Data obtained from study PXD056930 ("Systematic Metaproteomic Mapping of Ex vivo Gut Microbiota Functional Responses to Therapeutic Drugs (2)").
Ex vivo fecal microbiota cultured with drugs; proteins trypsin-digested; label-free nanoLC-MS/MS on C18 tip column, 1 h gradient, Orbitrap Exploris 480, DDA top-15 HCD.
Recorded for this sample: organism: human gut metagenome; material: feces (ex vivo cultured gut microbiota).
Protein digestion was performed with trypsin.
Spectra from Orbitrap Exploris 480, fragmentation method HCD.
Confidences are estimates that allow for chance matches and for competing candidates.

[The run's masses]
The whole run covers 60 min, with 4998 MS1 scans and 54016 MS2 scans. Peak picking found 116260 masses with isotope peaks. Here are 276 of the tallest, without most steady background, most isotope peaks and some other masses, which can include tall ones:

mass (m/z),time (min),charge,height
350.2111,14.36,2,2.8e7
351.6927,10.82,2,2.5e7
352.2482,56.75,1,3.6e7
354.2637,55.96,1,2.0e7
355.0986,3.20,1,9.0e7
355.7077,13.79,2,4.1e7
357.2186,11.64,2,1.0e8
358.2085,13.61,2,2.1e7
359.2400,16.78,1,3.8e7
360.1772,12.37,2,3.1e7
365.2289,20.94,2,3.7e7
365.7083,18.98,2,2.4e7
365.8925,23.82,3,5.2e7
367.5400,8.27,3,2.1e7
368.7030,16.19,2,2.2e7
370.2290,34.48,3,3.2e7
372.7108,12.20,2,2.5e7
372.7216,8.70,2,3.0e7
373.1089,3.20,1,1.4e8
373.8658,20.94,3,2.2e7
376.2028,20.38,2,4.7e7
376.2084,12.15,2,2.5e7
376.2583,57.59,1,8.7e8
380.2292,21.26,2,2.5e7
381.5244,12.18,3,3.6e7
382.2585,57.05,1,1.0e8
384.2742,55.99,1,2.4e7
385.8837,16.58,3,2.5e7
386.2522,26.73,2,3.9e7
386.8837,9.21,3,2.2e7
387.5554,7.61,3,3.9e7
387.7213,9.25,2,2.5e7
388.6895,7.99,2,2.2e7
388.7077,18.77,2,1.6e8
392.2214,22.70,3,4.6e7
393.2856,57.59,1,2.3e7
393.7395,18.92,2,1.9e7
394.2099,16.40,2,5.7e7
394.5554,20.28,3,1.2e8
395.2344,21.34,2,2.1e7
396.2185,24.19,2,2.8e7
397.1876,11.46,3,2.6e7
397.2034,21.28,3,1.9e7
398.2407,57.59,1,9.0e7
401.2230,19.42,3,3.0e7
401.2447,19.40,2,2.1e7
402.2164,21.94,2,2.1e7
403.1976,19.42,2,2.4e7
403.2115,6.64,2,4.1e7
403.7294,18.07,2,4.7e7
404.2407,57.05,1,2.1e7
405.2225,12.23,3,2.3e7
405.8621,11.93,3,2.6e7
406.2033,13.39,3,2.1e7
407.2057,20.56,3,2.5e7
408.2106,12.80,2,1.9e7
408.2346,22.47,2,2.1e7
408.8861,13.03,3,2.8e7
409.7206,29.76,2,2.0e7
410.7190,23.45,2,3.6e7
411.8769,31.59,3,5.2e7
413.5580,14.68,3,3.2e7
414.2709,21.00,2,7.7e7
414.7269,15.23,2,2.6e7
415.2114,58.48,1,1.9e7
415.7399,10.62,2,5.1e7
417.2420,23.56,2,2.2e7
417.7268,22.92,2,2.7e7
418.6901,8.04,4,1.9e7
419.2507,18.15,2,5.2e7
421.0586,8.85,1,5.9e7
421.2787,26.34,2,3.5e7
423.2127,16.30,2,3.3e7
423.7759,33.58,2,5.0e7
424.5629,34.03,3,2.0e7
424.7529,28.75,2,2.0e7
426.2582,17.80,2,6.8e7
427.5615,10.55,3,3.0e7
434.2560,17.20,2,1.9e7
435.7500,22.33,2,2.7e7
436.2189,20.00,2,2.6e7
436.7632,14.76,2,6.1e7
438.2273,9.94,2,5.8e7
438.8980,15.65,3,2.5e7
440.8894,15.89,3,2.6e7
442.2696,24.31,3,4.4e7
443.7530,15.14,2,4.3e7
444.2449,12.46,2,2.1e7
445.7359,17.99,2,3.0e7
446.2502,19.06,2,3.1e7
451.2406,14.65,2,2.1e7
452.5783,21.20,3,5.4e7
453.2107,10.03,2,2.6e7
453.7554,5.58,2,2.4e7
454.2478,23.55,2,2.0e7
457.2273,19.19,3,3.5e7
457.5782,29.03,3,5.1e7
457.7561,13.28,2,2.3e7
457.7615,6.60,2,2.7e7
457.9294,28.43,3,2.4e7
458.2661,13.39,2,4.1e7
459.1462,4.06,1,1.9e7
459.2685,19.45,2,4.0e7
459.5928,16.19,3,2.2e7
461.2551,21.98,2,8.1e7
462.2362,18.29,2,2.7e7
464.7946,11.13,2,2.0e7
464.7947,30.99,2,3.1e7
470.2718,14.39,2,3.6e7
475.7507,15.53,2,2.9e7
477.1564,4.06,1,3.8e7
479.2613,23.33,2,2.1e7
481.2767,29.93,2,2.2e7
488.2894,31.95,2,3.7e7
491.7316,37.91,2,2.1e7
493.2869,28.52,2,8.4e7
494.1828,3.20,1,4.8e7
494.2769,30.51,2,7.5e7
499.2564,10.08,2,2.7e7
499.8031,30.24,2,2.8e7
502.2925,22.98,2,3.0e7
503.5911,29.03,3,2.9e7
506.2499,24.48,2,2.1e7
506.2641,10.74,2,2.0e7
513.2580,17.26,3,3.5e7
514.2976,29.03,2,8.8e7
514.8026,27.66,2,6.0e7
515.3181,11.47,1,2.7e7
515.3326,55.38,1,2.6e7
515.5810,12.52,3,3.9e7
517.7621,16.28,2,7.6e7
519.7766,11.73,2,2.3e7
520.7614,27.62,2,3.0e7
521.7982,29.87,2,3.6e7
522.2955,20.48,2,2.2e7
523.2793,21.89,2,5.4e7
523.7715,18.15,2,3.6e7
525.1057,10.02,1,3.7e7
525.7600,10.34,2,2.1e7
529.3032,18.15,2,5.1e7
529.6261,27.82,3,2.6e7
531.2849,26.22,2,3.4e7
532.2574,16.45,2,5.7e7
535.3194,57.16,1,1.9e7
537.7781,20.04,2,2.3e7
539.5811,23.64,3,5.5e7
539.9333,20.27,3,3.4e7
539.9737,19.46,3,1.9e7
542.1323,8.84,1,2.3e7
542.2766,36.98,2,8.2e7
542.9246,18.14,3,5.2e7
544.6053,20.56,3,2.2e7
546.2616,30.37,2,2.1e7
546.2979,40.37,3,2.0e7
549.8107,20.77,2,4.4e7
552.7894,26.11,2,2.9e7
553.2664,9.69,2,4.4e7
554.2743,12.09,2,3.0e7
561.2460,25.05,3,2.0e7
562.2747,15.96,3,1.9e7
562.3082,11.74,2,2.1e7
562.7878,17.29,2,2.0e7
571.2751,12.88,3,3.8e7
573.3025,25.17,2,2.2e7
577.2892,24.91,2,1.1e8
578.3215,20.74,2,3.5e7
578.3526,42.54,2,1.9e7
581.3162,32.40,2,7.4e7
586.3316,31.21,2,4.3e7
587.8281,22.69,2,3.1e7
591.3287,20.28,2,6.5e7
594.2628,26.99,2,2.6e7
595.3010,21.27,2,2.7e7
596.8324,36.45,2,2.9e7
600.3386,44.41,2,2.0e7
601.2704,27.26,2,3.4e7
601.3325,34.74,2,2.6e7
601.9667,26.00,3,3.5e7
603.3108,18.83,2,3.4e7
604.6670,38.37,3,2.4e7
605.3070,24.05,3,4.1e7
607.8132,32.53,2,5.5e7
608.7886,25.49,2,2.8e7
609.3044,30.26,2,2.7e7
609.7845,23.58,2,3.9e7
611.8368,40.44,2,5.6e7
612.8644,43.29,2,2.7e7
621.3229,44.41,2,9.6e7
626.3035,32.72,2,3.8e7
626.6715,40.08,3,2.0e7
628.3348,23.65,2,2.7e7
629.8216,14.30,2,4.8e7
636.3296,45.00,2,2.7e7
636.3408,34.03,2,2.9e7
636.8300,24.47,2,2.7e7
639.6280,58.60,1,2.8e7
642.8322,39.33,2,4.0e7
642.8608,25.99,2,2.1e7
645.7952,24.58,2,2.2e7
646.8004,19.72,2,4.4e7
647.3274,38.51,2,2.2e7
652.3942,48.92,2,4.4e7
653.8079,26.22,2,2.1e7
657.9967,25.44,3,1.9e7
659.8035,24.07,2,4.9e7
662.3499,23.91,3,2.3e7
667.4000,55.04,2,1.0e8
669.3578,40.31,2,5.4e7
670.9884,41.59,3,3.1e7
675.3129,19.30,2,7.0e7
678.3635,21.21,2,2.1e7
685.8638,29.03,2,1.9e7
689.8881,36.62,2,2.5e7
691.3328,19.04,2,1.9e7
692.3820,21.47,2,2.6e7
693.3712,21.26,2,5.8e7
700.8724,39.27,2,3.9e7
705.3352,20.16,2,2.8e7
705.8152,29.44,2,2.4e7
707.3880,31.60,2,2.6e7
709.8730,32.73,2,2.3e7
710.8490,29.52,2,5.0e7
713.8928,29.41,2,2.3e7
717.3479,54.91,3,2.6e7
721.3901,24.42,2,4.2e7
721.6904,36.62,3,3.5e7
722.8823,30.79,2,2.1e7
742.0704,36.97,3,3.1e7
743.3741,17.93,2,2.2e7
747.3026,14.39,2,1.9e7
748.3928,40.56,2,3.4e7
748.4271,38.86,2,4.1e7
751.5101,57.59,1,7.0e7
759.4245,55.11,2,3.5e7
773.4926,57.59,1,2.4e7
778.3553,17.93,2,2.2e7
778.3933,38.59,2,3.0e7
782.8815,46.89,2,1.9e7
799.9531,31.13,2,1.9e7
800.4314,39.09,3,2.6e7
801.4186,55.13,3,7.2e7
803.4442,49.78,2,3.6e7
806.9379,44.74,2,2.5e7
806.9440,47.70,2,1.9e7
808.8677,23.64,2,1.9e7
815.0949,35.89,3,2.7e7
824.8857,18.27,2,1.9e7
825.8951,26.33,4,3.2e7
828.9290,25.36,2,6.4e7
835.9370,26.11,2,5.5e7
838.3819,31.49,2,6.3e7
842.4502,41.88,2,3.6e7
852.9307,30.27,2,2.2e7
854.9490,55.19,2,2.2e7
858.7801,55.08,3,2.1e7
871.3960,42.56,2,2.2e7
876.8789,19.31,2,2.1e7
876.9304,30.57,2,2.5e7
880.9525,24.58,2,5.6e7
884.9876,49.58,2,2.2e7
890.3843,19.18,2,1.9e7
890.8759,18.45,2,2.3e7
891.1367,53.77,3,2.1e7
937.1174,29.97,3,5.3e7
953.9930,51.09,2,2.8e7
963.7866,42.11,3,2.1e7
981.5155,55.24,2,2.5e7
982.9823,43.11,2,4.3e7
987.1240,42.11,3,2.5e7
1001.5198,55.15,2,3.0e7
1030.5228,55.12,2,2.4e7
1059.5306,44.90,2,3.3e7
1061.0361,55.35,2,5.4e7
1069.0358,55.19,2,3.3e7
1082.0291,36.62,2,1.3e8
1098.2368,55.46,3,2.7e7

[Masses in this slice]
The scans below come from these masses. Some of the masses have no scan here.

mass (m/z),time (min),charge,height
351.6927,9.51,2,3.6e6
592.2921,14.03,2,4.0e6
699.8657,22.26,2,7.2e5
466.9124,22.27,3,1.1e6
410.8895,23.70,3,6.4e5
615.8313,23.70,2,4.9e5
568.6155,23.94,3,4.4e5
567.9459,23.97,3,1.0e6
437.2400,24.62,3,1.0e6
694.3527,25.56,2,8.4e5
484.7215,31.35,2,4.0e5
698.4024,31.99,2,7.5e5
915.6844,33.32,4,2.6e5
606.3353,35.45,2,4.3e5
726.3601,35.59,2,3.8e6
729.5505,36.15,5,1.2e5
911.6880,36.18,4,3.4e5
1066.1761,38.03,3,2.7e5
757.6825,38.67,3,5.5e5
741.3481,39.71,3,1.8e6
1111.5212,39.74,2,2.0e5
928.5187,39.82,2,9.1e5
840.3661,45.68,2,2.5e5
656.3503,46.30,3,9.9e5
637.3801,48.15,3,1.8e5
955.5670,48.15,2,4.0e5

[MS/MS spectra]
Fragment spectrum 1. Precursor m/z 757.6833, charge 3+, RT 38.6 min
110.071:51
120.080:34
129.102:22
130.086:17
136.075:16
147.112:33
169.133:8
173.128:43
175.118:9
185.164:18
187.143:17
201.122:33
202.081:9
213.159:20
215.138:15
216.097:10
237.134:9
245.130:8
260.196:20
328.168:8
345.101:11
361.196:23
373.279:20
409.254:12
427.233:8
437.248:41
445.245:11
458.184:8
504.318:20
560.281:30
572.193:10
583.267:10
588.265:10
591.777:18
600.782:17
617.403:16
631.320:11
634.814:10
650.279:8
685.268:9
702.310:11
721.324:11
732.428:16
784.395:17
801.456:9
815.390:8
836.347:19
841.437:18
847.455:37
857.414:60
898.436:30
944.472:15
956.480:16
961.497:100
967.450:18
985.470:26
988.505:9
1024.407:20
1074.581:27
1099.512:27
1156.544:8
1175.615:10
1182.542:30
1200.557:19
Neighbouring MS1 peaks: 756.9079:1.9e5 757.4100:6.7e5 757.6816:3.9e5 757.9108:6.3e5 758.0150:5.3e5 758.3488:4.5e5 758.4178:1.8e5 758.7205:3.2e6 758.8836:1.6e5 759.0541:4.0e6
Hits:
1. KAELGVDGAFTSAGMDASSDWR (prob. 0.90)
Marked peaks:
- Imm-F, 120.080
- y1, 175.118
- y2, 361.196
- y5, 650.279
- y6, 721.324
- y7, 836.347
- b9, 841.437
- b10, 988.505
- y9, 1024.407
Further peaks fit a co-eluting peptide: LVMTLVPEAPGVC[Carbamidomethyl]K, charge 2, m/z 757.41; its peaks: y1 147.112, b2 213.159, b4 445.245, y5 560.281, y6 631.320, y8 857.414, y9 956.480

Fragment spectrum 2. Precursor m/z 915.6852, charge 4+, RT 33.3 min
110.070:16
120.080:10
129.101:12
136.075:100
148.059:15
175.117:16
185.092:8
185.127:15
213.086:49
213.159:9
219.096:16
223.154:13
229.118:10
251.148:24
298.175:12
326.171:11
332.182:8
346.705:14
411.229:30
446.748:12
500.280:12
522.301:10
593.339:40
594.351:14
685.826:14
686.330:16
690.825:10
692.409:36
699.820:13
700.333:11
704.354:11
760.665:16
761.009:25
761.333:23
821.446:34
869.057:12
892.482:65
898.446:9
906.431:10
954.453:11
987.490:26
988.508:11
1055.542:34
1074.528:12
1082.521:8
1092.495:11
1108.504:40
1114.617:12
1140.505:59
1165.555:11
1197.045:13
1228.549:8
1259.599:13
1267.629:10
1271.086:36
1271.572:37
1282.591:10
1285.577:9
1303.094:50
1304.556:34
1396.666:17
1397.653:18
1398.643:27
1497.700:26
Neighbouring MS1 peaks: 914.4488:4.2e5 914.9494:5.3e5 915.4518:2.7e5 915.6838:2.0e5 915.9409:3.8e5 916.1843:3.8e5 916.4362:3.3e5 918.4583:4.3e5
Hits:
1. HLISAAVEAYPDIPVC[Carbamidomethyl]M[Oxidation]HQDHGQSPSVC[Carbamidomethyl]QGAIR (prob. 0.90)
Marked peaks:
- Imm-H, 110.070
- Imm-Y, 136.075
- y1, 175.117
- int(SP), 185.092
- int(AI), 185.127
- int(PD), 213.086
- a2, 223.154
- int(VE), 229.118
- b2, 251.148
- int(PDI), 326.171
- b7 2+, 346.705
- b8 2+, 411.229
- b9 2+, 446.748
- b5, 522.301
- b6, 593.339
- b7, 692.409
- y6, 704.354
- y20 3+, 760.665
- b8, 821.446
- y23 3+, 869.057
- b9, 892.482
- y9, 987.490
- b10, 1055.542
- y10, 1074.528
- y20-CH4SO 2+, 1108.504
- y20 2+, 1140.505
- y21 2+, 1197.045
- y12, 1259.599
- b12, 1267.629
- y23-CH4SO 2+, 1271.086
- y23 2+, 1303.094
- y13, 1396.666

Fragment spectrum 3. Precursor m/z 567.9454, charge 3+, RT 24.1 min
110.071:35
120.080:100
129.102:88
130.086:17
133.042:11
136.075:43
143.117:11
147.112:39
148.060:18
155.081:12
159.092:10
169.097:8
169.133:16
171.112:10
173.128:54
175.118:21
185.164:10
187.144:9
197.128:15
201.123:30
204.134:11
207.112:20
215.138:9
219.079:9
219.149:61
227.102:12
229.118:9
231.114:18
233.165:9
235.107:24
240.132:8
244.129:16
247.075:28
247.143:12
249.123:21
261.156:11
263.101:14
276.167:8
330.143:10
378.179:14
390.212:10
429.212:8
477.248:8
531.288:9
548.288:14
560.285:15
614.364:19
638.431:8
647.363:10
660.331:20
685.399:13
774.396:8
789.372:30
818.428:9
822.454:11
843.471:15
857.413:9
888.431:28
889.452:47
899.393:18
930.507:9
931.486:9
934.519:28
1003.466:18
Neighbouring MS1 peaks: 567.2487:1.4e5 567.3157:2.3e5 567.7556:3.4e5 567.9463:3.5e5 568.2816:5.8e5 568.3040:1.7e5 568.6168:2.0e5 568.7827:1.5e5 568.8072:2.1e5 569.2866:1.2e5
Hits:
1. EFAASEHSPVVAVC[Carbamidomethyl]AK (prob. 0.90)
Marked peaks:
- Imm-H, 110.071
- Imm-F, 120.080
- y1-H2O, 129.102
- y1-NH3, 130.086
- Imm-C(cam), 133.042
- y1, 147.112
- y2-NH3, 201.123
- a2, 249.123
- b3-H2O, 330.143
- y3, 378.179
- y4, 477.248
- y5, 548.288
- y8, 843.471
- y9, 930.507
Further peaks fit a co-eluting peptide: MDVEEEINR, charge 2, m/z 567.76; its peaks: y1 175.118, b2 247.075, y4 531.288, y5 660.331, y6 789.372, y8 1003.466

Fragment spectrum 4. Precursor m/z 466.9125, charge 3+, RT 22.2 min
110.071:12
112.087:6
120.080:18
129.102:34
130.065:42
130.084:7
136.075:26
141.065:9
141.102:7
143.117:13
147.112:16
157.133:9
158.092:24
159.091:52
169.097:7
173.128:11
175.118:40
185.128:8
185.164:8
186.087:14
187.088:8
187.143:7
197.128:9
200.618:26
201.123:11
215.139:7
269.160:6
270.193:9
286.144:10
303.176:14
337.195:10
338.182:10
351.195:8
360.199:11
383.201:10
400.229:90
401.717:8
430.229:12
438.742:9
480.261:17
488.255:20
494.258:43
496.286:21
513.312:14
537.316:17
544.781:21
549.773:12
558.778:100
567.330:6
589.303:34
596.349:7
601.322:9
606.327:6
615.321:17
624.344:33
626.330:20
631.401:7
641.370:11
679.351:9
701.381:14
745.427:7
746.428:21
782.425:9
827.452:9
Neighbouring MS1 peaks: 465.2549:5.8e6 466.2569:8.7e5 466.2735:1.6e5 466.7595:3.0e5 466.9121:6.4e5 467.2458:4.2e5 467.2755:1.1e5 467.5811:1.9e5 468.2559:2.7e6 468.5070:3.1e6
Hits:
1. RLPEAGWTQNAR (prob. 0.99)
Marked peaks:
- Imm-R-NH3, 112.087
- y1-NH3, 158.092
- Imm-W, 159.091
- y1, 175.118
- b2, 270.193
- y3, 360.199
- y4, 488.255
- b4, 496.286
- y5, 589.303
- a6, 596.349
- b6-H2O, 606.327
- b6, 624.344

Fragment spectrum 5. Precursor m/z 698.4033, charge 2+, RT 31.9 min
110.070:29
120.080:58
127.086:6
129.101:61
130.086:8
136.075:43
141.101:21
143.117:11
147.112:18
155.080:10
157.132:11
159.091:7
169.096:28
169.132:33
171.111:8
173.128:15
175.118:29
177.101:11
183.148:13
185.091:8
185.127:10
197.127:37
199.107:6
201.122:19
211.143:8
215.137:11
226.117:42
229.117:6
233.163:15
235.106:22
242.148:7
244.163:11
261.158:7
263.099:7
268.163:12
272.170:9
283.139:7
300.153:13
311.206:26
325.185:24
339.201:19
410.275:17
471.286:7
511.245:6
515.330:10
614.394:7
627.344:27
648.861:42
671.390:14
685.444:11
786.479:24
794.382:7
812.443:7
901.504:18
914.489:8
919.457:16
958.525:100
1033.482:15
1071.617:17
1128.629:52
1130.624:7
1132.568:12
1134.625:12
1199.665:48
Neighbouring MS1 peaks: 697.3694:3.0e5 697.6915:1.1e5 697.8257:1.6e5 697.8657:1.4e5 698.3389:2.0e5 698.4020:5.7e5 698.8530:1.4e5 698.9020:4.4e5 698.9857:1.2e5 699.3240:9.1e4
Hits:
1. VPAGIGDTAVVQIR (prob. 0.99)
Marked peaks:
- a2, 169.132
- y1, 175.118
- b2, 197.127
- int(PAG), 226.117
- int(AGI), 242.148
- b3, 268.163
- b4, 325.185
- int(PAGI), 339.201
- int(PAGIGD), 511.245
- y4, 515.330
- y5, 614.394
- y13 2+, 648.861
- y7, 786.479
- y8, 901.504
- y9, 958.525
- y10, 1071.617
- y11, 1128.629
- y12, 1199.665

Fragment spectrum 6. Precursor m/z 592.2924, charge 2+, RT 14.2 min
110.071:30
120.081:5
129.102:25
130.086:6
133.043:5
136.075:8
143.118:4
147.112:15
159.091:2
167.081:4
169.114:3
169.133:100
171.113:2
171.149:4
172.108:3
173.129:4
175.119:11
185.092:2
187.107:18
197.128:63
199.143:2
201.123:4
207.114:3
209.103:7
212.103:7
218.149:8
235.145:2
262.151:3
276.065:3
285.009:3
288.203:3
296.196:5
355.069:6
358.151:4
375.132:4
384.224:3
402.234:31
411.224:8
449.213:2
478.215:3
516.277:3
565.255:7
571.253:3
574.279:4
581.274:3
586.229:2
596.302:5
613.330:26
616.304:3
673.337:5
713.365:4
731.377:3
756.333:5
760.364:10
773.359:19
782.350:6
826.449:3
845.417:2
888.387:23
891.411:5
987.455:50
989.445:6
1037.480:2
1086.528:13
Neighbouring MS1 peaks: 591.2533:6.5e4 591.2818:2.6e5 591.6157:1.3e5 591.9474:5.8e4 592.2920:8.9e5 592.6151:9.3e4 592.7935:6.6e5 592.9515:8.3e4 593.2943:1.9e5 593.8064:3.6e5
Hits:
1. PVVDC[Carbamidomethyl]PNPSAK (prob. 0.99)
Marked peaks:
- y1-H2O, 129.102
- y1-NH3, 130.086
- Imm-C(cam), 133.043
- y1, 147.112
- int(PS-H2O), 167.081
- a2, 169.133
- int(VV-CO), 171.149
- int(PS), 185.092
- b2, 197.128
- int(VV), 199.143
- y2-NH3, 201.123
- int(PN), 212.103
- y2, 218.149
- int(DC[Carbamidomethyl]), 276.065
- b3, 296.196
- int(VDC[Carbamidomethyl]), 375.132
- y4-H2O, 384.224
- y4, 402.234
- b4, 411.224
- y5, 516.277
- b5, 571.253
- y6-NH3, 596.302
- y6, 613.330
- y7-NH3, 756.333
- y7, 773.359
- b7, 782.350
- y8, 888.387
- y9, 987.455
- y10, 1086.528

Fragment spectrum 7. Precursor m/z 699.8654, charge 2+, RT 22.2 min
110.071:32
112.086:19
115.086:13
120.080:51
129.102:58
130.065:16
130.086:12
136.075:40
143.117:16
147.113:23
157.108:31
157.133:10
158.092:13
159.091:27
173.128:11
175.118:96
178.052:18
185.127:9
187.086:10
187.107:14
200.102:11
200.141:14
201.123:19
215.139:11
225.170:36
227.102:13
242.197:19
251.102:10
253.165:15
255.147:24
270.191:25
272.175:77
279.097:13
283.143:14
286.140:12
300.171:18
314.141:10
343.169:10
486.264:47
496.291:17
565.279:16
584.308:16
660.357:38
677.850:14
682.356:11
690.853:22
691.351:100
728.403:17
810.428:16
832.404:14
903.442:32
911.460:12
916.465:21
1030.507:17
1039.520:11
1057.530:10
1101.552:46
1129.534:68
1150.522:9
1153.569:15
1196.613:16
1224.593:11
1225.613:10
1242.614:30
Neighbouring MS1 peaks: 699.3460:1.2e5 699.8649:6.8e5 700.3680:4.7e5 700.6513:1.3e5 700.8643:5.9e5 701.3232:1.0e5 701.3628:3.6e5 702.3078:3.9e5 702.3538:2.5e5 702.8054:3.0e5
The same neutral mass as scan 4, at another charge and at about the same time. The peaks in common include that scan's b2, b4 and y1.
Hits:
1. RLPEAGWTQNAR (prob. 0.99)
Marked peaks:
- Imm-R-NH3, 112.086
- y1-H2O, 157.108
- y1-NH3, 158.092
- Imm-W, 159.091
- y1, 175.118
- a2, 242.197
- b2-NH3, 253.165
- b2, 270.191
- y3-NH3, 343.169
- b4, 496.291
- y10 2+, 565.279
- prec-H2O 2+, 690.853
- prec-NH3 2+, 691.351
- b7, 810.428
- y7, 832.404
- y8, 903.442
- b8, 911.460
- b9, 1039.520
- y10, 1129.534
- b10, 1153.569
- a11, 1196.613
- b11, 1224.593
- y11-NH3, 1225.613
- y11, 1242.614

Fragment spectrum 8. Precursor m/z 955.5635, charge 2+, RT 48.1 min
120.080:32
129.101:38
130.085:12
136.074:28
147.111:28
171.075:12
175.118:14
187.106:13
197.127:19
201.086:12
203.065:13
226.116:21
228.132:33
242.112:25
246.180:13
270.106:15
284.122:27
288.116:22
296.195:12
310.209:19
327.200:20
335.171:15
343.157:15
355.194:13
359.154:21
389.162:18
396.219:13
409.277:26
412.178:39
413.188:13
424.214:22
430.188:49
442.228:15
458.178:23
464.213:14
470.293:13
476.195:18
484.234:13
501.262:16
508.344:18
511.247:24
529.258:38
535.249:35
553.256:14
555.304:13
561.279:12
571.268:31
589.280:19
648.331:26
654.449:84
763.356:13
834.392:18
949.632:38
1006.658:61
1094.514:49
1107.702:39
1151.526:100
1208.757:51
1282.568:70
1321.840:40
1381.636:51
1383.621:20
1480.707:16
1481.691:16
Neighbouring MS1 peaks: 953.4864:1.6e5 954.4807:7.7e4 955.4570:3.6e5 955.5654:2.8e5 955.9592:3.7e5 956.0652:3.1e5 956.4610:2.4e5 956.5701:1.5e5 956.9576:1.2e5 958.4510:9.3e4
Hits:
1. TSAESILTTGPVVPVIVVK (prob. 0.99)
Marked peaks:
- y1-H2O, 129.101
- y1-NH3, 130.085
- y1, 147.111
- b2-H2O, 171.075
- b3-H2O, 242.112
- y2, 246.180
- int(SAE-H2O), 270.106
- int(SAE), 288.116
- int(PVV), 296.195
- int(PVI), 310.209
- int(TGPV), 355.194
- b4, 389.162
- int(VPVI), 409.277
- b5-H2O, 458.178
- b5, 476.195
- int(PVIVV), 508.344
- a6, 561.279
- b6-H2O, 571.268
- b6, 589.280
- y6, 654.449
- y9, 949.632
- y10, 1006.658
- y11, 1107.702
- y12, 1208.757
- y13, 1321.840
Further peaks fit a co-eluting peptide: DSVGAVVMGPYADLAEGMK, charge 2, m/z 955.45; its peaks: b2 203.065, y3 335.171, b4 359.154, b5 430.188, y4 464.213, b6 529.258, y5 535.249, y6 648.331, y7 763.356, y8 834.392, y10 1094.514, y11 1151.526, y12 1282.568, y13 1381.636, y14 1480.707

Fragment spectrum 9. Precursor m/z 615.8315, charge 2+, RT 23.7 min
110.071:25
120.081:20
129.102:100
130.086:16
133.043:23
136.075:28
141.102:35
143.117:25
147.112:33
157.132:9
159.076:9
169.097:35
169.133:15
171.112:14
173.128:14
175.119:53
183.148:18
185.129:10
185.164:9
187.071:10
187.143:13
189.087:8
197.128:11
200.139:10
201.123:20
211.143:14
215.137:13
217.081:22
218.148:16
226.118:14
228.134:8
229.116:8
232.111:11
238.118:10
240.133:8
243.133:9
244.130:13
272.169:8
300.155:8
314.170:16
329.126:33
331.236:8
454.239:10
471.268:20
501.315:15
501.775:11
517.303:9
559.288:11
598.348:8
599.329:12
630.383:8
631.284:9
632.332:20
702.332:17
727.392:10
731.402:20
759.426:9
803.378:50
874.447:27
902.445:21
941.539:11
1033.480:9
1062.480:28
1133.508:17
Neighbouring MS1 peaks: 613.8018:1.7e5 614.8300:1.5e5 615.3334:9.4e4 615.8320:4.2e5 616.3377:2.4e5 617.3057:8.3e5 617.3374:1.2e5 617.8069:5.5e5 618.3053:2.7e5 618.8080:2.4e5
Hits:
1. LDKDELGEIAK (prob. 0.99)
Marked peaks:
- y1-H2O, 129.102
- y1-NH3, 130.086
- y1, 147.112
- y2-H2O, 200.139
- a2, 201.123
- y2, 218.148
- b2, 229.116
- y3, 331.236
- y9 2+, 501.775
- y5, 517.303
- y10 2+, 559.288
- y6, 630.383
- y7, 759.426
- y8, 874.447

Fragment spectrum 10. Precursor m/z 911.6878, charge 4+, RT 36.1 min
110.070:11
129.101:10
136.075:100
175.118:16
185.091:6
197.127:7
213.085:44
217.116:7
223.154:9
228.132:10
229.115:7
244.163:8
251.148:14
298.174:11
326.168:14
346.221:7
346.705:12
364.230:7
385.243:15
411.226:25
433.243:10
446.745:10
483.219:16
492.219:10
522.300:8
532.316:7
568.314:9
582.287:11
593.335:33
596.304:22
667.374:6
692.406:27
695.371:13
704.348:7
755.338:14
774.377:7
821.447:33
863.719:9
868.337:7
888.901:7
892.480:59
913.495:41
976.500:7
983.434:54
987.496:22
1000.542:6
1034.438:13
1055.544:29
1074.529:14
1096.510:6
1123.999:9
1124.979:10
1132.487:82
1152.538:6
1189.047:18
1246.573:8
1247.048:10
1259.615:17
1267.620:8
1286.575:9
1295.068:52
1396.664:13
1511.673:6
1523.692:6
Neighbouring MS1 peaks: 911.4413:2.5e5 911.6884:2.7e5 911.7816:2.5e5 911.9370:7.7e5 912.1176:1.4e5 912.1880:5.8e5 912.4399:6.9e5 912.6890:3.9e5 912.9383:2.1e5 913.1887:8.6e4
Against scan 2, this peptide measures about 15.99 Da lighter. Shared peaks include scan 2's b10, b12, y1, y6, y9, y10, y12 and y13. Shifted by that mass, divided by the ion's charge: that scan's y20 2+ to 1132.487, y20 3+ to 755.338, y21 2+ to 1189.047, y23 3+ to 863.719.
Hits:
1. HLISAAVEAYPDIPVC[Carbamidomethyl]MHQDHGQSPSVC[Carbamidomethyl]QGAIR (prob. 0.99)
Marked peaks:
- Imm-H, 110.070
- Imm-Y, 136.075
- y1, 175.118
- int(SP), 185.091
- int(PV), 197.127
- int(PD), 213.085
- a2, 223.154
- int(VE), 229.115
- b2, 251.148
- int(PDI), 326.168
- b3-H2O, 346.221
- b7 2+, 346.705
- b3, 364.230
- int(LISA), 385.243
- b8 2+, 411.226
- b9 2+, 446.745
- b5, 522.300
- b6, 593.335
- b7, 692.406
- y6, 704.348
- y20 3+, 755.338
- b8, 821.447
- y23 3+, 863.719
- y16 2+, 888.901
- b9, 892.480
- y9, 987.496
- y18 2+, 1034.438
- b10, 1055.544
- y10, 1074.529
- y20-NH3 2+, 1123.999
- y20 2+, 1132.487
- y21 2+, 1189.047
- y22 2+, 1246.573
- y12, 1259.615
- b12, 1267.620
- y23-NH3 2+, 1286.575
- y23 2+, 1295.068
- y13, 1396.664
- y14, 1511.673

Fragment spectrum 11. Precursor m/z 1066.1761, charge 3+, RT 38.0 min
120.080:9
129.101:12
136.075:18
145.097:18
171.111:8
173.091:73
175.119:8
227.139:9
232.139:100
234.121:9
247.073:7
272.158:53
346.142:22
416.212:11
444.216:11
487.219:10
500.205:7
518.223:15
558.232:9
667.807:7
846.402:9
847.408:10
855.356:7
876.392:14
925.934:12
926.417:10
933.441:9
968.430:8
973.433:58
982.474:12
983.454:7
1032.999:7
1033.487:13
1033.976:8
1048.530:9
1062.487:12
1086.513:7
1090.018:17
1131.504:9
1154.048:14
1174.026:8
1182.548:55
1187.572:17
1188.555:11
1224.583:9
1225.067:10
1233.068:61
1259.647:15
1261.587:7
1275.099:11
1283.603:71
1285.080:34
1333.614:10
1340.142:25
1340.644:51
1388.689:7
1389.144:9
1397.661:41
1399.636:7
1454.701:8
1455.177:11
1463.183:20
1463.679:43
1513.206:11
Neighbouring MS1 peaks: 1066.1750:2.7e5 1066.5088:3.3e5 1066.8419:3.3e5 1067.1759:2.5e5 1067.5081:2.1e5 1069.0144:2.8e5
Hits:
1. TAVMDLTTGQNTLVTTTDRDESPSFAPN[Deamidated]GR (prob. 0.99)
Marked peaks:
- Imm-F, 120.080
- a2, 145.097
- int(AV), 171.111
- b2, 173.091
- y1, 175.119
- y2, 232.139
- int(MD), 247.073
- b3, 272.158
- int(VMD), 346.142
- y4, 444.216
- b5, 518.223
- y8, 846.402
- y8 13C, 847.408
- y16 2+, 876.392
- y17 2+, 925.934
- y9, 933.441
- y18 2+, 982.474
- y19 2+, 1032.999
- y10, 1062.487
- y20 2+, 1090.018
- y21 2+, 1154.048
- y22-NH3 2+, 1174.026
- y22 2+, 1182.548
- b23 2+, 1224.583
- y23 2+, 1233.068
- y24-NH3 2+, 1275.099
- y24 2+, 1283.603
- y12, 1333.614
- y25 2+, 1340.142
- y25 2+ 13C, 1340.644
- y26-NH3 2+, 1389.144
- y26 2+, 1397.661
- y27 2+, 1463.183
- y27 2+ 13C, 1463.679

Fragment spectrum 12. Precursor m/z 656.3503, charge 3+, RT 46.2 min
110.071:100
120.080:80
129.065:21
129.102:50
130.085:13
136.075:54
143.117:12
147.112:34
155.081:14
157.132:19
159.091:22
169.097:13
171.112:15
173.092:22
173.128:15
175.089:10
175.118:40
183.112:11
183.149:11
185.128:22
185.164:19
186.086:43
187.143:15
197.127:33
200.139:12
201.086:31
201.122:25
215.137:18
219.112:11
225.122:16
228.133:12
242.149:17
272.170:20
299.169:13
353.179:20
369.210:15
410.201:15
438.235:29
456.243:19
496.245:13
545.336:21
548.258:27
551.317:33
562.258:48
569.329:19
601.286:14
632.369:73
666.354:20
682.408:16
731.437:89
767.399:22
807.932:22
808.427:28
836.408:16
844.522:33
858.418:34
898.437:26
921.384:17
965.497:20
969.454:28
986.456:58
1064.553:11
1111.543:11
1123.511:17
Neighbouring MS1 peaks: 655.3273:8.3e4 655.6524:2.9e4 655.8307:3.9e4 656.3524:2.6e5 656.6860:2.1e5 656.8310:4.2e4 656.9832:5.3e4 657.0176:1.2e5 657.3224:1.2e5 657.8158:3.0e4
Hits:
1. [Gln->pyro-Glu]-QLQGADKFDHLVSGIVTR (prob. 0.99)
Marked peaks:
- Imm-H, 110.071
- Imm-F, 120.080
- y1, 175.118
- a2, 197.127
- b2, 225.122
- int(LQG), 299.169
- b3, 353.179
- b4, 410.201
- y5, 545.336
- b10 2+, 562.258
- y6, 632.369
- y7, 731.437
- y15 2+, 807.932
- y15 2+ 13C, 808.427
- y8, 844.522
- b9, 986.456
- b10, 1123.511

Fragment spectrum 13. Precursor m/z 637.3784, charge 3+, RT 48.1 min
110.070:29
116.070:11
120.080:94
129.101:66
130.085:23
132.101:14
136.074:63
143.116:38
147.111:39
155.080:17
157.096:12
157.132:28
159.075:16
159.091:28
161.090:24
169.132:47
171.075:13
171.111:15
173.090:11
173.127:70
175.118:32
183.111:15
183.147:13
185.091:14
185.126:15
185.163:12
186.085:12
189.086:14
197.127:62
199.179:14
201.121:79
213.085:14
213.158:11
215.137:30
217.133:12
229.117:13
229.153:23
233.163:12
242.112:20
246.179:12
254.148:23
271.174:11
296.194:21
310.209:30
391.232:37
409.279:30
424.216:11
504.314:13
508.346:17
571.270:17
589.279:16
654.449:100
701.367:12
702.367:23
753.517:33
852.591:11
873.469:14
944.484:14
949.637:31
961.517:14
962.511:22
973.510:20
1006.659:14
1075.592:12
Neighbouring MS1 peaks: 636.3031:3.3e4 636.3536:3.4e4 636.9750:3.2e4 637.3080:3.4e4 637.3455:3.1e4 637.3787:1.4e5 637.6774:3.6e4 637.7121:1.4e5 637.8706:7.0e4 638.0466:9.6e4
The same neutral mass as scan 8, in a different charge state and at about the same time. Shared peaks include scan 8's b6, y1, y2, y6, y9 and y10.
Hits:
1. TSAESILTTGPVVPVIVVK (prob. 0.99)
Marked peaks:
- y1-H2O, 129.101
- y1-NH3, 130.085
- y1, 147.111
- a2, 161.090
- b2-H2O, 171.075
- y3 2+, 173.127
- b2, 189.086
- y2-NH3, 229.153
- b3-H2O, 242.112
- y2, 246.179
- int(GPV), 254.148
- int(PVV), 296.194
- int(PVI), 310.209
- int(VPVI), 409.279
- int(PVIVV), 508.346
- b6-H2O, 571.270
- b6, 589.279
- y6, 654.449
- b7, 702.367
- y7, 753.517
- y8, 852.591
- y9, 949.637
- y10, 1006.659

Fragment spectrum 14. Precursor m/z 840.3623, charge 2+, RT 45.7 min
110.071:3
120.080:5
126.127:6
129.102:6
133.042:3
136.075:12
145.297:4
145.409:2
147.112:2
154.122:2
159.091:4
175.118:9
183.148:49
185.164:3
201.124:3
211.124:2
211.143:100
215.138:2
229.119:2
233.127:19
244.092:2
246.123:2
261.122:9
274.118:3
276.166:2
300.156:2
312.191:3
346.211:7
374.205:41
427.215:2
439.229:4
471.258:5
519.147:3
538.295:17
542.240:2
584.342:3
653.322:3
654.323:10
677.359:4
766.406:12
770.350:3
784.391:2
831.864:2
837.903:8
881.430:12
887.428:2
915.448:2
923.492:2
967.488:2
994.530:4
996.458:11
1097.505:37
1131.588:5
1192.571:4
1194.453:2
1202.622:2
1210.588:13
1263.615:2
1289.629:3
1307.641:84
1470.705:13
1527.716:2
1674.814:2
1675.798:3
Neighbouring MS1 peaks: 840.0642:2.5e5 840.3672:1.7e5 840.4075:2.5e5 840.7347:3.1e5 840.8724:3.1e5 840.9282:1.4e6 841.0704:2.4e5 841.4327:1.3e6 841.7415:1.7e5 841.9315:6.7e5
Hits: not identified
A peptide near this m/z would explain some peaks: DGC[Carbamidomethyl]DAIIVPC[Carbamidomethyl]NTAHAFVPYLER, charge 3, m/z 840.07; its peaks: y1 175.118, b5 519.147, y5 677.359, y8 994.530, y9 1131.588, y14 1674.814

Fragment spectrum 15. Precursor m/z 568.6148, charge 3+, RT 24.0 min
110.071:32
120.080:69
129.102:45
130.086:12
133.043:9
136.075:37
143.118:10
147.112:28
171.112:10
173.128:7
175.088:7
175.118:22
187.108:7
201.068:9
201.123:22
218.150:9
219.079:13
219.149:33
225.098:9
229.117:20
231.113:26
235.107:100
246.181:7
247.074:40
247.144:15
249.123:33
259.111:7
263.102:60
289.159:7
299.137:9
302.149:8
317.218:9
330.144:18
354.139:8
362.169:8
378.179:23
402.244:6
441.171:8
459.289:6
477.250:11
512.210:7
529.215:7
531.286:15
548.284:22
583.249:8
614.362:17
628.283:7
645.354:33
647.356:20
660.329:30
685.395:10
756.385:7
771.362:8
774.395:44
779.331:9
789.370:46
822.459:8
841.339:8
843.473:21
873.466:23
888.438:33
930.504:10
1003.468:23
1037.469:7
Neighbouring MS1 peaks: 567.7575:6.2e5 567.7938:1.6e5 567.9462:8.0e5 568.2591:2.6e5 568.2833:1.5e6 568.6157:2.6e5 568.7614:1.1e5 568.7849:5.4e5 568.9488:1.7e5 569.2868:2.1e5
Hits:
1. EFAASEHSPVVAVC[Carbamidomethyl]AK selected as M+2 (prob. 0.99)
Marked peaks:
- Imm-H, 110.071
- Imm-F, 120.080
- y1-H2O, 129.102
- y1-NH3, 130.086
- Imm-C(cam), 133.043
- y1, 147.112
- y2-NH3, 201.123
- y2, 218.150
- a2, 249.123
- b2-H2O, 259.111
- b3-H2O, 330.144
- int(SEH), 354.139
- y3, 378.179
- int(SEHS), 441.171
- y4, 477.250
- y5, 548.284
- y6, 647.356
- b8-H2O, 841.339
- y8, 843.473
- y9, 930.504
- b10-H2O, 1037.469

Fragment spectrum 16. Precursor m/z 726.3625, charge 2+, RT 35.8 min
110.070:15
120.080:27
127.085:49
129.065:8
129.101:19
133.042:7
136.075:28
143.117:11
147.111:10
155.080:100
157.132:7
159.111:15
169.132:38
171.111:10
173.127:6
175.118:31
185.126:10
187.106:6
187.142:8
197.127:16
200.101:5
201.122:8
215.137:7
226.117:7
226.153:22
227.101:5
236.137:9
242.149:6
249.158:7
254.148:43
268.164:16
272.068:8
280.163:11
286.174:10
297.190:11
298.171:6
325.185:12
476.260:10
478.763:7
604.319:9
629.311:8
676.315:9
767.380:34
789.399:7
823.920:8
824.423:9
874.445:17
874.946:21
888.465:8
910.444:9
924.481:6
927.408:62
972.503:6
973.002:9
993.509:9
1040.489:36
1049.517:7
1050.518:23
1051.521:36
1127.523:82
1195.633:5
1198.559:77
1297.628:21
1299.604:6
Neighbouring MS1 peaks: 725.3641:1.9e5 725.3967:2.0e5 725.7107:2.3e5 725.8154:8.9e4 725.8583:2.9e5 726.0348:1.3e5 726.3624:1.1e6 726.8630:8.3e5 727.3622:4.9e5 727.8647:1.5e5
Hits:
1. GPVASIC[Carbamidomethyl]YQGLMR (prob. 0.99)
Marked peaks:
- a2, 127.085
- Imm-C(cam), 133.042
- Imm-Y, 136.075
- int(VA-CO), 143.117
- b2, 155.080
- int(PV-CO), 169.132
- int(VA), 171.111
- int(SI-CO), 173.127
- y1, 175.118
- int(PV), 197.127
- int(SI), 201.122
- a3, 226.153
- b3-H2O, 236.137
- b3, 254.148
- int(PVA), 268.164
- a4, 297.190
- b4, 325.185
- y4, 476.260
- y5, 604.319
- y6, 767.380
- y7, 927.408
- y8, 1040.489
- y9, 1127.523
- y10, 1198.559
- y11, 1297.628

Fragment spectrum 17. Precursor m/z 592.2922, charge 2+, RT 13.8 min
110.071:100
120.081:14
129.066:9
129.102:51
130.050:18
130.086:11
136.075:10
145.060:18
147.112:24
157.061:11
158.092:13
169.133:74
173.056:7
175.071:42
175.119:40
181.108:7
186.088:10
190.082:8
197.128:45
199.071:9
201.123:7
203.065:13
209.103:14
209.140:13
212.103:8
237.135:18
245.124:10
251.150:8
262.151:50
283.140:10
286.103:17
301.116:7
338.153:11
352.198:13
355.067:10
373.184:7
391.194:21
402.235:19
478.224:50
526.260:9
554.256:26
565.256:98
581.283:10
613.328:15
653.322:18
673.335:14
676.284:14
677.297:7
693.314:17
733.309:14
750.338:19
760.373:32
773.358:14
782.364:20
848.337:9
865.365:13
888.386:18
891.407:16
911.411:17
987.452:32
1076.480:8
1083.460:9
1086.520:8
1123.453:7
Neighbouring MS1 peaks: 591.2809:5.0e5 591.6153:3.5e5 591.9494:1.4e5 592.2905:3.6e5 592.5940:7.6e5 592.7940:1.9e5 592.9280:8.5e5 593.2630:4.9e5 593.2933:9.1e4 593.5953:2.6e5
Same precursor as scan 6 and at about the same time. The peaks in common include that scan's b2, y1, y4, y6, y7, y8, y9 and y10.
Hits:
1. PVVDC[Carbamidomethyl]PNPSAK (prob. 0.99)
Marked peaks:
- y1-H2O, 129.102
- y1-NH3, 130.086
- y1, 147.112
- a2, 169.133
- b2, 197.128
- y2-NH3, 201.123
- y4, 402.235
- y6, 613.328
- y7, 773.358
- y8, 888.386
- y9, 987.452
- y10, 1086.520

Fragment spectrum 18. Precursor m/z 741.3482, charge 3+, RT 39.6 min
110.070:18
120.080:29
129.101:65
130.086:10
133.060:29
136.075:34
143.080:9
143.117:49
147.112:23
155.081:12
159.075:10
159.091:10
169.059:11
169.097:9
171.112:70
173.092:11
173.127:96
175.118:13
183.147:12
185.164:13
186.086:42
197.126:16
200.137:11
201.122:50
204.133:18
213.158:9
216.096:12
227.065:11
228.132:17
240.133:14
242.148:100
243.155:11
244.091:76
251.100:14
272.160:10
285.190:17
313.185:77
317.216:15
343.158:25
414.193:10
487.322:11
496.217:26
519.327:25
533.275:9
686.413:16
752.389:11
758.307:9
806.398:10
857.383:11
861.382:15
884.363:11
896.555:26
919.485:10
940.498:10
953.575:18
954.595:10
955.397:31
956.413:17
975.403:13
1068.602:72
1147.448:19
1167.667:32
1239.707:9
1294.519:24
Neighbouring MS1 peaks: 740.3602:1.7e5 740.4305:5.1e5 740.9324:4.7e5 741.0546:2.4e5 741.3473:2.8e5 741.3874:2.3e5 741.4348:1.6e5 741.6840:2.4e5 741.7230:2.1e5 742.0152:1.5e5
Hits:
1. TVATQSLNIFGDHSDVMAC[Carbamidomethyl]R (prob. 0.90)
Marked peaks:
- Imm-H, 110.070
- Imm-F, 120.080
- a2, 173.127
- y1, 175.118
- b2, 201.122
- b3, 272.160
- y15 2+, 861.382
- y8, 975.403
- y10, 1147.448
- y11, 1294.519

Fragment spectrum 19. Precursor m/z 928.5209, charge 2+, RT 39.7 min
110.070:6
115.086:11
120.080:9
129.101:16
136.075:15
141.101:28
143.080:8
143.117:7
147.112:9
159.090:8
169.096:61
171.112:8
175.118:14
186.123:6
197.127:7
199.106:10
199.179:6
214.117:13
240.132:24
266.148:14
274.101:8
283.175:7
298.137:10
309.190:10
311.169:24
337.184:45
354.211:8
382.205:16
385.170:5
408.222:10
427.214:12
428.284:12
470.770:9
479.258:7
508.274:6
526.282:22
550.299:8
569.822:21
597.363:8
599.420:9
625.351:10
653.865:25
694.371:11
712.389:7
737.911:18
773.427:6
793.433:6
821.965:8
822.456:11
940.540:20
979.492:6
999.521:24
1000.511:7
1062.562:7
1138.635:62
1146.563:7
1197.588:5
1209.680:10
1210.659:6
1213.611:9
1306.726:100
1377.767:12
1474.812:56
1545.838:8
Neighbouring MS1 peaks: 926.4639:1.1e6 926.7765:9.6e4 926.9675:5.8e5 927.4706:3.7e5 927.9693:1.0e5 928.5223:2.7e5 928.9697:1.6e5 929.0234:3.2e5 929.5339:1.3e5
Hits:
1. AAAPAPAPAPTPEDVVLLR (prob. 0.99)
Marked peaks:
- a2, 115.086
- int(AP-CO), 141.101
- b2, 143.080
- int(AP), 169.096
- int(PT-CO), 171.112
- y1, 175.118
- a3, 186.123
- int(PT), 199.106
- b3, 214.117
- int(AAP), 240.132
- int(PAP), 266.148
- a4, 283.175
- b4, 311.169
- int(APAP), 337.184
- a5, 354.211
- b5, 382.205
- b6, 479.258
- b7, 550.299
- y10 2+, 569.822
- y5, 599.420
- y12 2+, 653.865
- y14 2+, 737.911
- y15 2+, 773.427
- y16 2+, 821.965
- y8, 940.540
- y10, 1138.635
- y11, 1209.680
- y12, 1306.726
- y13, 1377.767
- y14, 1474.812
- y15, 1545.838

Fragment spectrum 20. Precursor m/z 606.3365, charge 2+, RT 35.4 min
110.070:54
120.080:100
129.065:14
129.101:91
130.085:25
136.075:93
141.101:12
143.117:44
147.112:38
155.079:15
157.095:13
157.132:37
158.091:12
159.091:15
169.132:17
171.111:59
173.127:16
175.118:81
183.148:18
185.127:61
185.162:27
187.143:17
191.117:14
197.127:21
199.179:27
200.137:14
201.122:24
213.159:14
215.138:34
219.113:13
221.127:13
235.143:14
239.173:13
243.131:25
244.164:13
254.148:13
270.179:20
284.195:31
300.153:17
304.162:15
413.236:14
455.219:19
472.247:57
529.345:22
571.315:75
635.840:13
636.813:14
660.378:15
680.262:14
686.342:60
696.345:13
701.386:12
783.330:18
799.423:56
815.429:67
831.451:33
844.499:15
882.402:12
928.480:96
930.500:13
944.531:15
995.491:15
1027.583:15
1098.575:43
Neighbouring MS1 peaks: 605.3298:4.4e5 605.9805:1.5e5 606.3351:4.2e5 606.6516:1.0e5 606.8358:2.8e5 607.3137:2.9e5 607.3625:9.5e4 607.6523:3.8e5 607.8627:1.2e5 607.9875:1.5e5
Hits:
1. IGIELDVPAER (prob. 0.99)
Marked peaks:
- a2, 143.117
- y1-NH3, 158.091
- b2, 171.111
- y1, 175.118
- b3, 284.195
- int(GIE), 300.153
- y2, 304.162
- b4, 413.236
- y4-NH3, 455.219
- y4, 472.247
- y5, 571.315
- y6, 686.342
- y7, 799.423
- y10, 1098.575

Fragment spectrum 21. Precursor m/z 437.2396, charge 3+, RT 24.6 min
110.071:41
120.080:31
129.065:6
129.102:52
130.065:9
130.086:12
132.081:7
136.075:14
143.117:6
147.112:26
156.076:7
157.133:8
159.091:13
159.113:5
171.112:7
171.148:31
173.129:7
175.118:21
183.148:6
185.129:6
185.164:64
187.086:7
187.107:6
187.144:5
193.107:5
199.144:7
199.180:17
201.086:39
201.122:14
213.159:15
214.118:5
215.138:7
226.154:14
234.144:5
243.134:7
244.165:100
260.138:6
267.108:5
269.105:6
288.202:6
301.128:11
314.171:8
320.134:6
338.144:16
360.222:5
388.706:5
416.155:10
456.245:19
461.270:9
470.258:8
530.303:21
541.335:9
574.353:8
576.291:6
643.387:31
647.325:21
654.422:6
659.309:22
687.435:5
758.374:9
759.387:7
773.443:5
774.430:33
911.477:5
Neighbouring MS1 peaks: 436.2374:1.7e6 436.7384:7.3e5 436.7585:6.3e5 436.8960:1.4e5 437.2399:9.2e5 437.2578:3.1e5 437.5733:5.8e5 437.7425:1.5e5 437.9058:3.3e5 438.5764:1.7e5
Hits:
1. VVAEHMIGANLR (prob. 0.99)
Marked peaks:
- Imm-H, 110.071
- a2, 171.148
- y1, 175.118
- b2, 199.144
- y2, 288.202
- int(AEH-H2O), 320.134
- int(AEH), 338.144
- y8 2+, 456.245
- y5, 530.303
- y6, 643.387
- y7, 774.430
- y8, 911.477

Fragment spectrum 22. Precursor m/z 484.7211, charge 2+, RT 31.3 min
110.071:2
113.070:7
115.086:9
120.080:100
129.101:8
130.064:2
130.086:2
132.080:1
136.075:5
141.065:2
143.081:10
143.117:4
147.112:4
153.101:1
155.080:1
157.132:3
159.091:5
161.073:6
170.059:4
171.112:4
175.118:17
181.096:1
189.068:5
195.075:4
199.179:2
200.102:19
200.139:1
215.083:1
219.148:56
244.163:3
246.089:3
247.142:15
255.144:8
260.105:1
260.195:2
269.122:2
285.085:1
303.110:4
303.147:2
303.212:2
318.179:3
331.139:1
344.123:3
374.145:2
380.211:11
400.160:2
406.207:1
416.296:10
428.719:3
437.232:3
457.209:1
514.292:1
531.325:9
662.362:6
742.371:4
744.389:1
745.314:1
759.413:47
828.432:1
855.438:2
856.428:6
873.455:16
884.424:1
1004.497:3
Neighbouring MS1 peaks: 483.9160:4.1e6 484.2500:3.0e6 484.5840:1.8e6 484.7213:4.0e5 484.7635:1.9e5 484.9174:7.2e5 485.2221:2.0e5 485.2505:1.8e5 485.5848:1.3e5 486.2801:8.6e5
Hits: unassigned
A peptide near this m/z would explain some peaks: FVAAGMNPMDLKR, charge 3, m/z 483.91; its peaks: y1 175.118, b2 247.142, y2 303.212, b3 318.179, y3 416.296, y4 531.325, y5 662.362, y6 759.413, y7 873.455, y8 1004.497

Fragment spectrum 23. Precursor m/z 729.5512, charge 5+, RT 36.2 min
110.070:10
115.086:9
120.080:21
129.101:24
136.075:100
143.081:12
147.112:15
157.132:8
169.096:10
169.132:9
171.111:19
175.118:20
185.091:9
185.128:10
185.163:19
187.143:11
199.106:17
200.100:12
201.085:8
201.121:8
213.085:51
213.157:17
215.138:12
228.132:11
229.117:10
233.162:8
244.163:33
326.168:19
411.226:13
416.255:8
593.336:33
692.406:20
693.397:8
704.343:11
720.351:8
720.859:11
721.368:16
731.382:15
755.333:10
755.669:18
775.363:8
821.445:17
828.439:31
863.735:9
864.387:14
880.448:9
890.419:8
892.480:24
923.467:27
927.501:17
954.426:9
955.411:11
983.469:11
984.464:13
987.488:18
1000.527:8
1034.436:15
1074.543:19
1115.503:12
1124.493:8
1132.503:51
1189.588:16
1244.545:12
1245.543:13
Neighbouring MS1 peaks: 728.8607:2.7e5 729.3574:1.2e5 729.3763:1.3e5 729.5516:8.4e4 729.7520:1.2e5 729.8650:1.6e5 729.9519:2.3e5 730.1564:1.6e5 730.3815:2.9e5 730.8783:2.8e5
The same neutral mass as scan 10, in a different charge state and at about the same time. The peaks in common include scan 10's y1, y6, y9, y10, y18 2+, y20 2+, y20 3+ and y23 3+.
Hits:
1. HLISAAVEAYPDIPVC[Carbamidomethyl]MHQDHGQSPSVC[Carbamidomethyl]QGAIR (prob. 0.90)
Marked peaks:
- Imm-H, 110.070
- Imm-Y, 136.075
- y1, 175.118
- int(PDI), 326.168
- b8 2+, 411.226
- y4, 416.255
- b6, 593.336
- b7, 692.406
- y6, 704.343
- y20 3+, 755.333
- y20 3+ 13C, 755.669
- b8, 821.445
- y23 3+, 863.735
- b9, 892.480
- y17 2+, 954.426
- y9, 987.488
- y18 2+, 1034.436
- y10, 1074.543
- b20-H2O 2+, 1115.503
- y20 2+, 1132.503

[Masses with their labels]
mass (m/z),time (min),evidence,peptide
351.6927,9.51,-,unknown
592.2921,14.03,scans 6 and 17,PVVDC[Carbamidomethyl]PNPSAK
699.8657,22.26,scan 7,RLPEAGWTQNAR
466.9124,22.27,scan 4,RLPEAGWTQNAR
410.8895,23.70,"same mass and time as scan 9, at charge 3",LDKDELGEIAK
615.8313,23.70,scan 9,LDKDELGEIAK
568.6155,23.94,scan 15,EFAASEHSPVVAVC[Carbamidomethyl]AK selected as M+2
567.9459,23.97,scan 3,EFAASEHSPVVAVC[Carbamidomethyl]AK
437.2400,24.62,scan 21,VVAEHMIGANLR
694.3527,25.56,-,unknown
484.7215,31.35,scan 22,unknown
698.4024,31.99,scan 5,VPAGIGDTAVVQIR
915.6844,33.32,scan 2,HLISAAVEAYPDIPVC[Carbamidomethyl]M[Oxidation]HQDHGQSPSVC[Carbamidomethyl]QGAIR
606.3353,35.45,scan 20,IGIELDVPAER
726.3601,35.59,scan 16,GPVASIC[Carbamidomethyl]YQGLMR
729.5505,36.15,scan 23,HLISAAVEAYPDIPVC[Carbamidomethyl]MHQDHGQSPSVC[Carbamidomethyl]QGAIR
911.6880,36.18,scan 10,HLISAAVEAYPDIPVC[Carbamidomethyl]MHQDHGQSPSVC[Carbamidomethyl]QGAIR
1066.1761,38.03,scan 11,TAVMDLTTGQNTLVTTTDRDESPSFAPN[Deamidated]GR
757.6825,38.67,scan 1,KAELGVDGAFTSAGMDASSDWR
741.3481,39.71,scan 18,TVATQSLNIFGDHSDVMAC[Carbamidomethyl]R
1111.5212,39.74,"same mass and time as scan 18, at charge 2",TVATQSLNIFGDHSDVMAC[Carbamidomethyl]R
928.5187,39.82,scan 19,AAAPAPAPAPTPEDVVLLR
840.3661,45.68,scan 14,unknown
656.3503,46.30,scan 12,[Gln->pyro-Glu]-QLQGADKFDHLVSGIVTR
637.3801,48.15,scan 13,TSAESILTTGPVVPVIVVK
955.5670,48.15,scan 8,TSAESILTTGPVVPVIVVK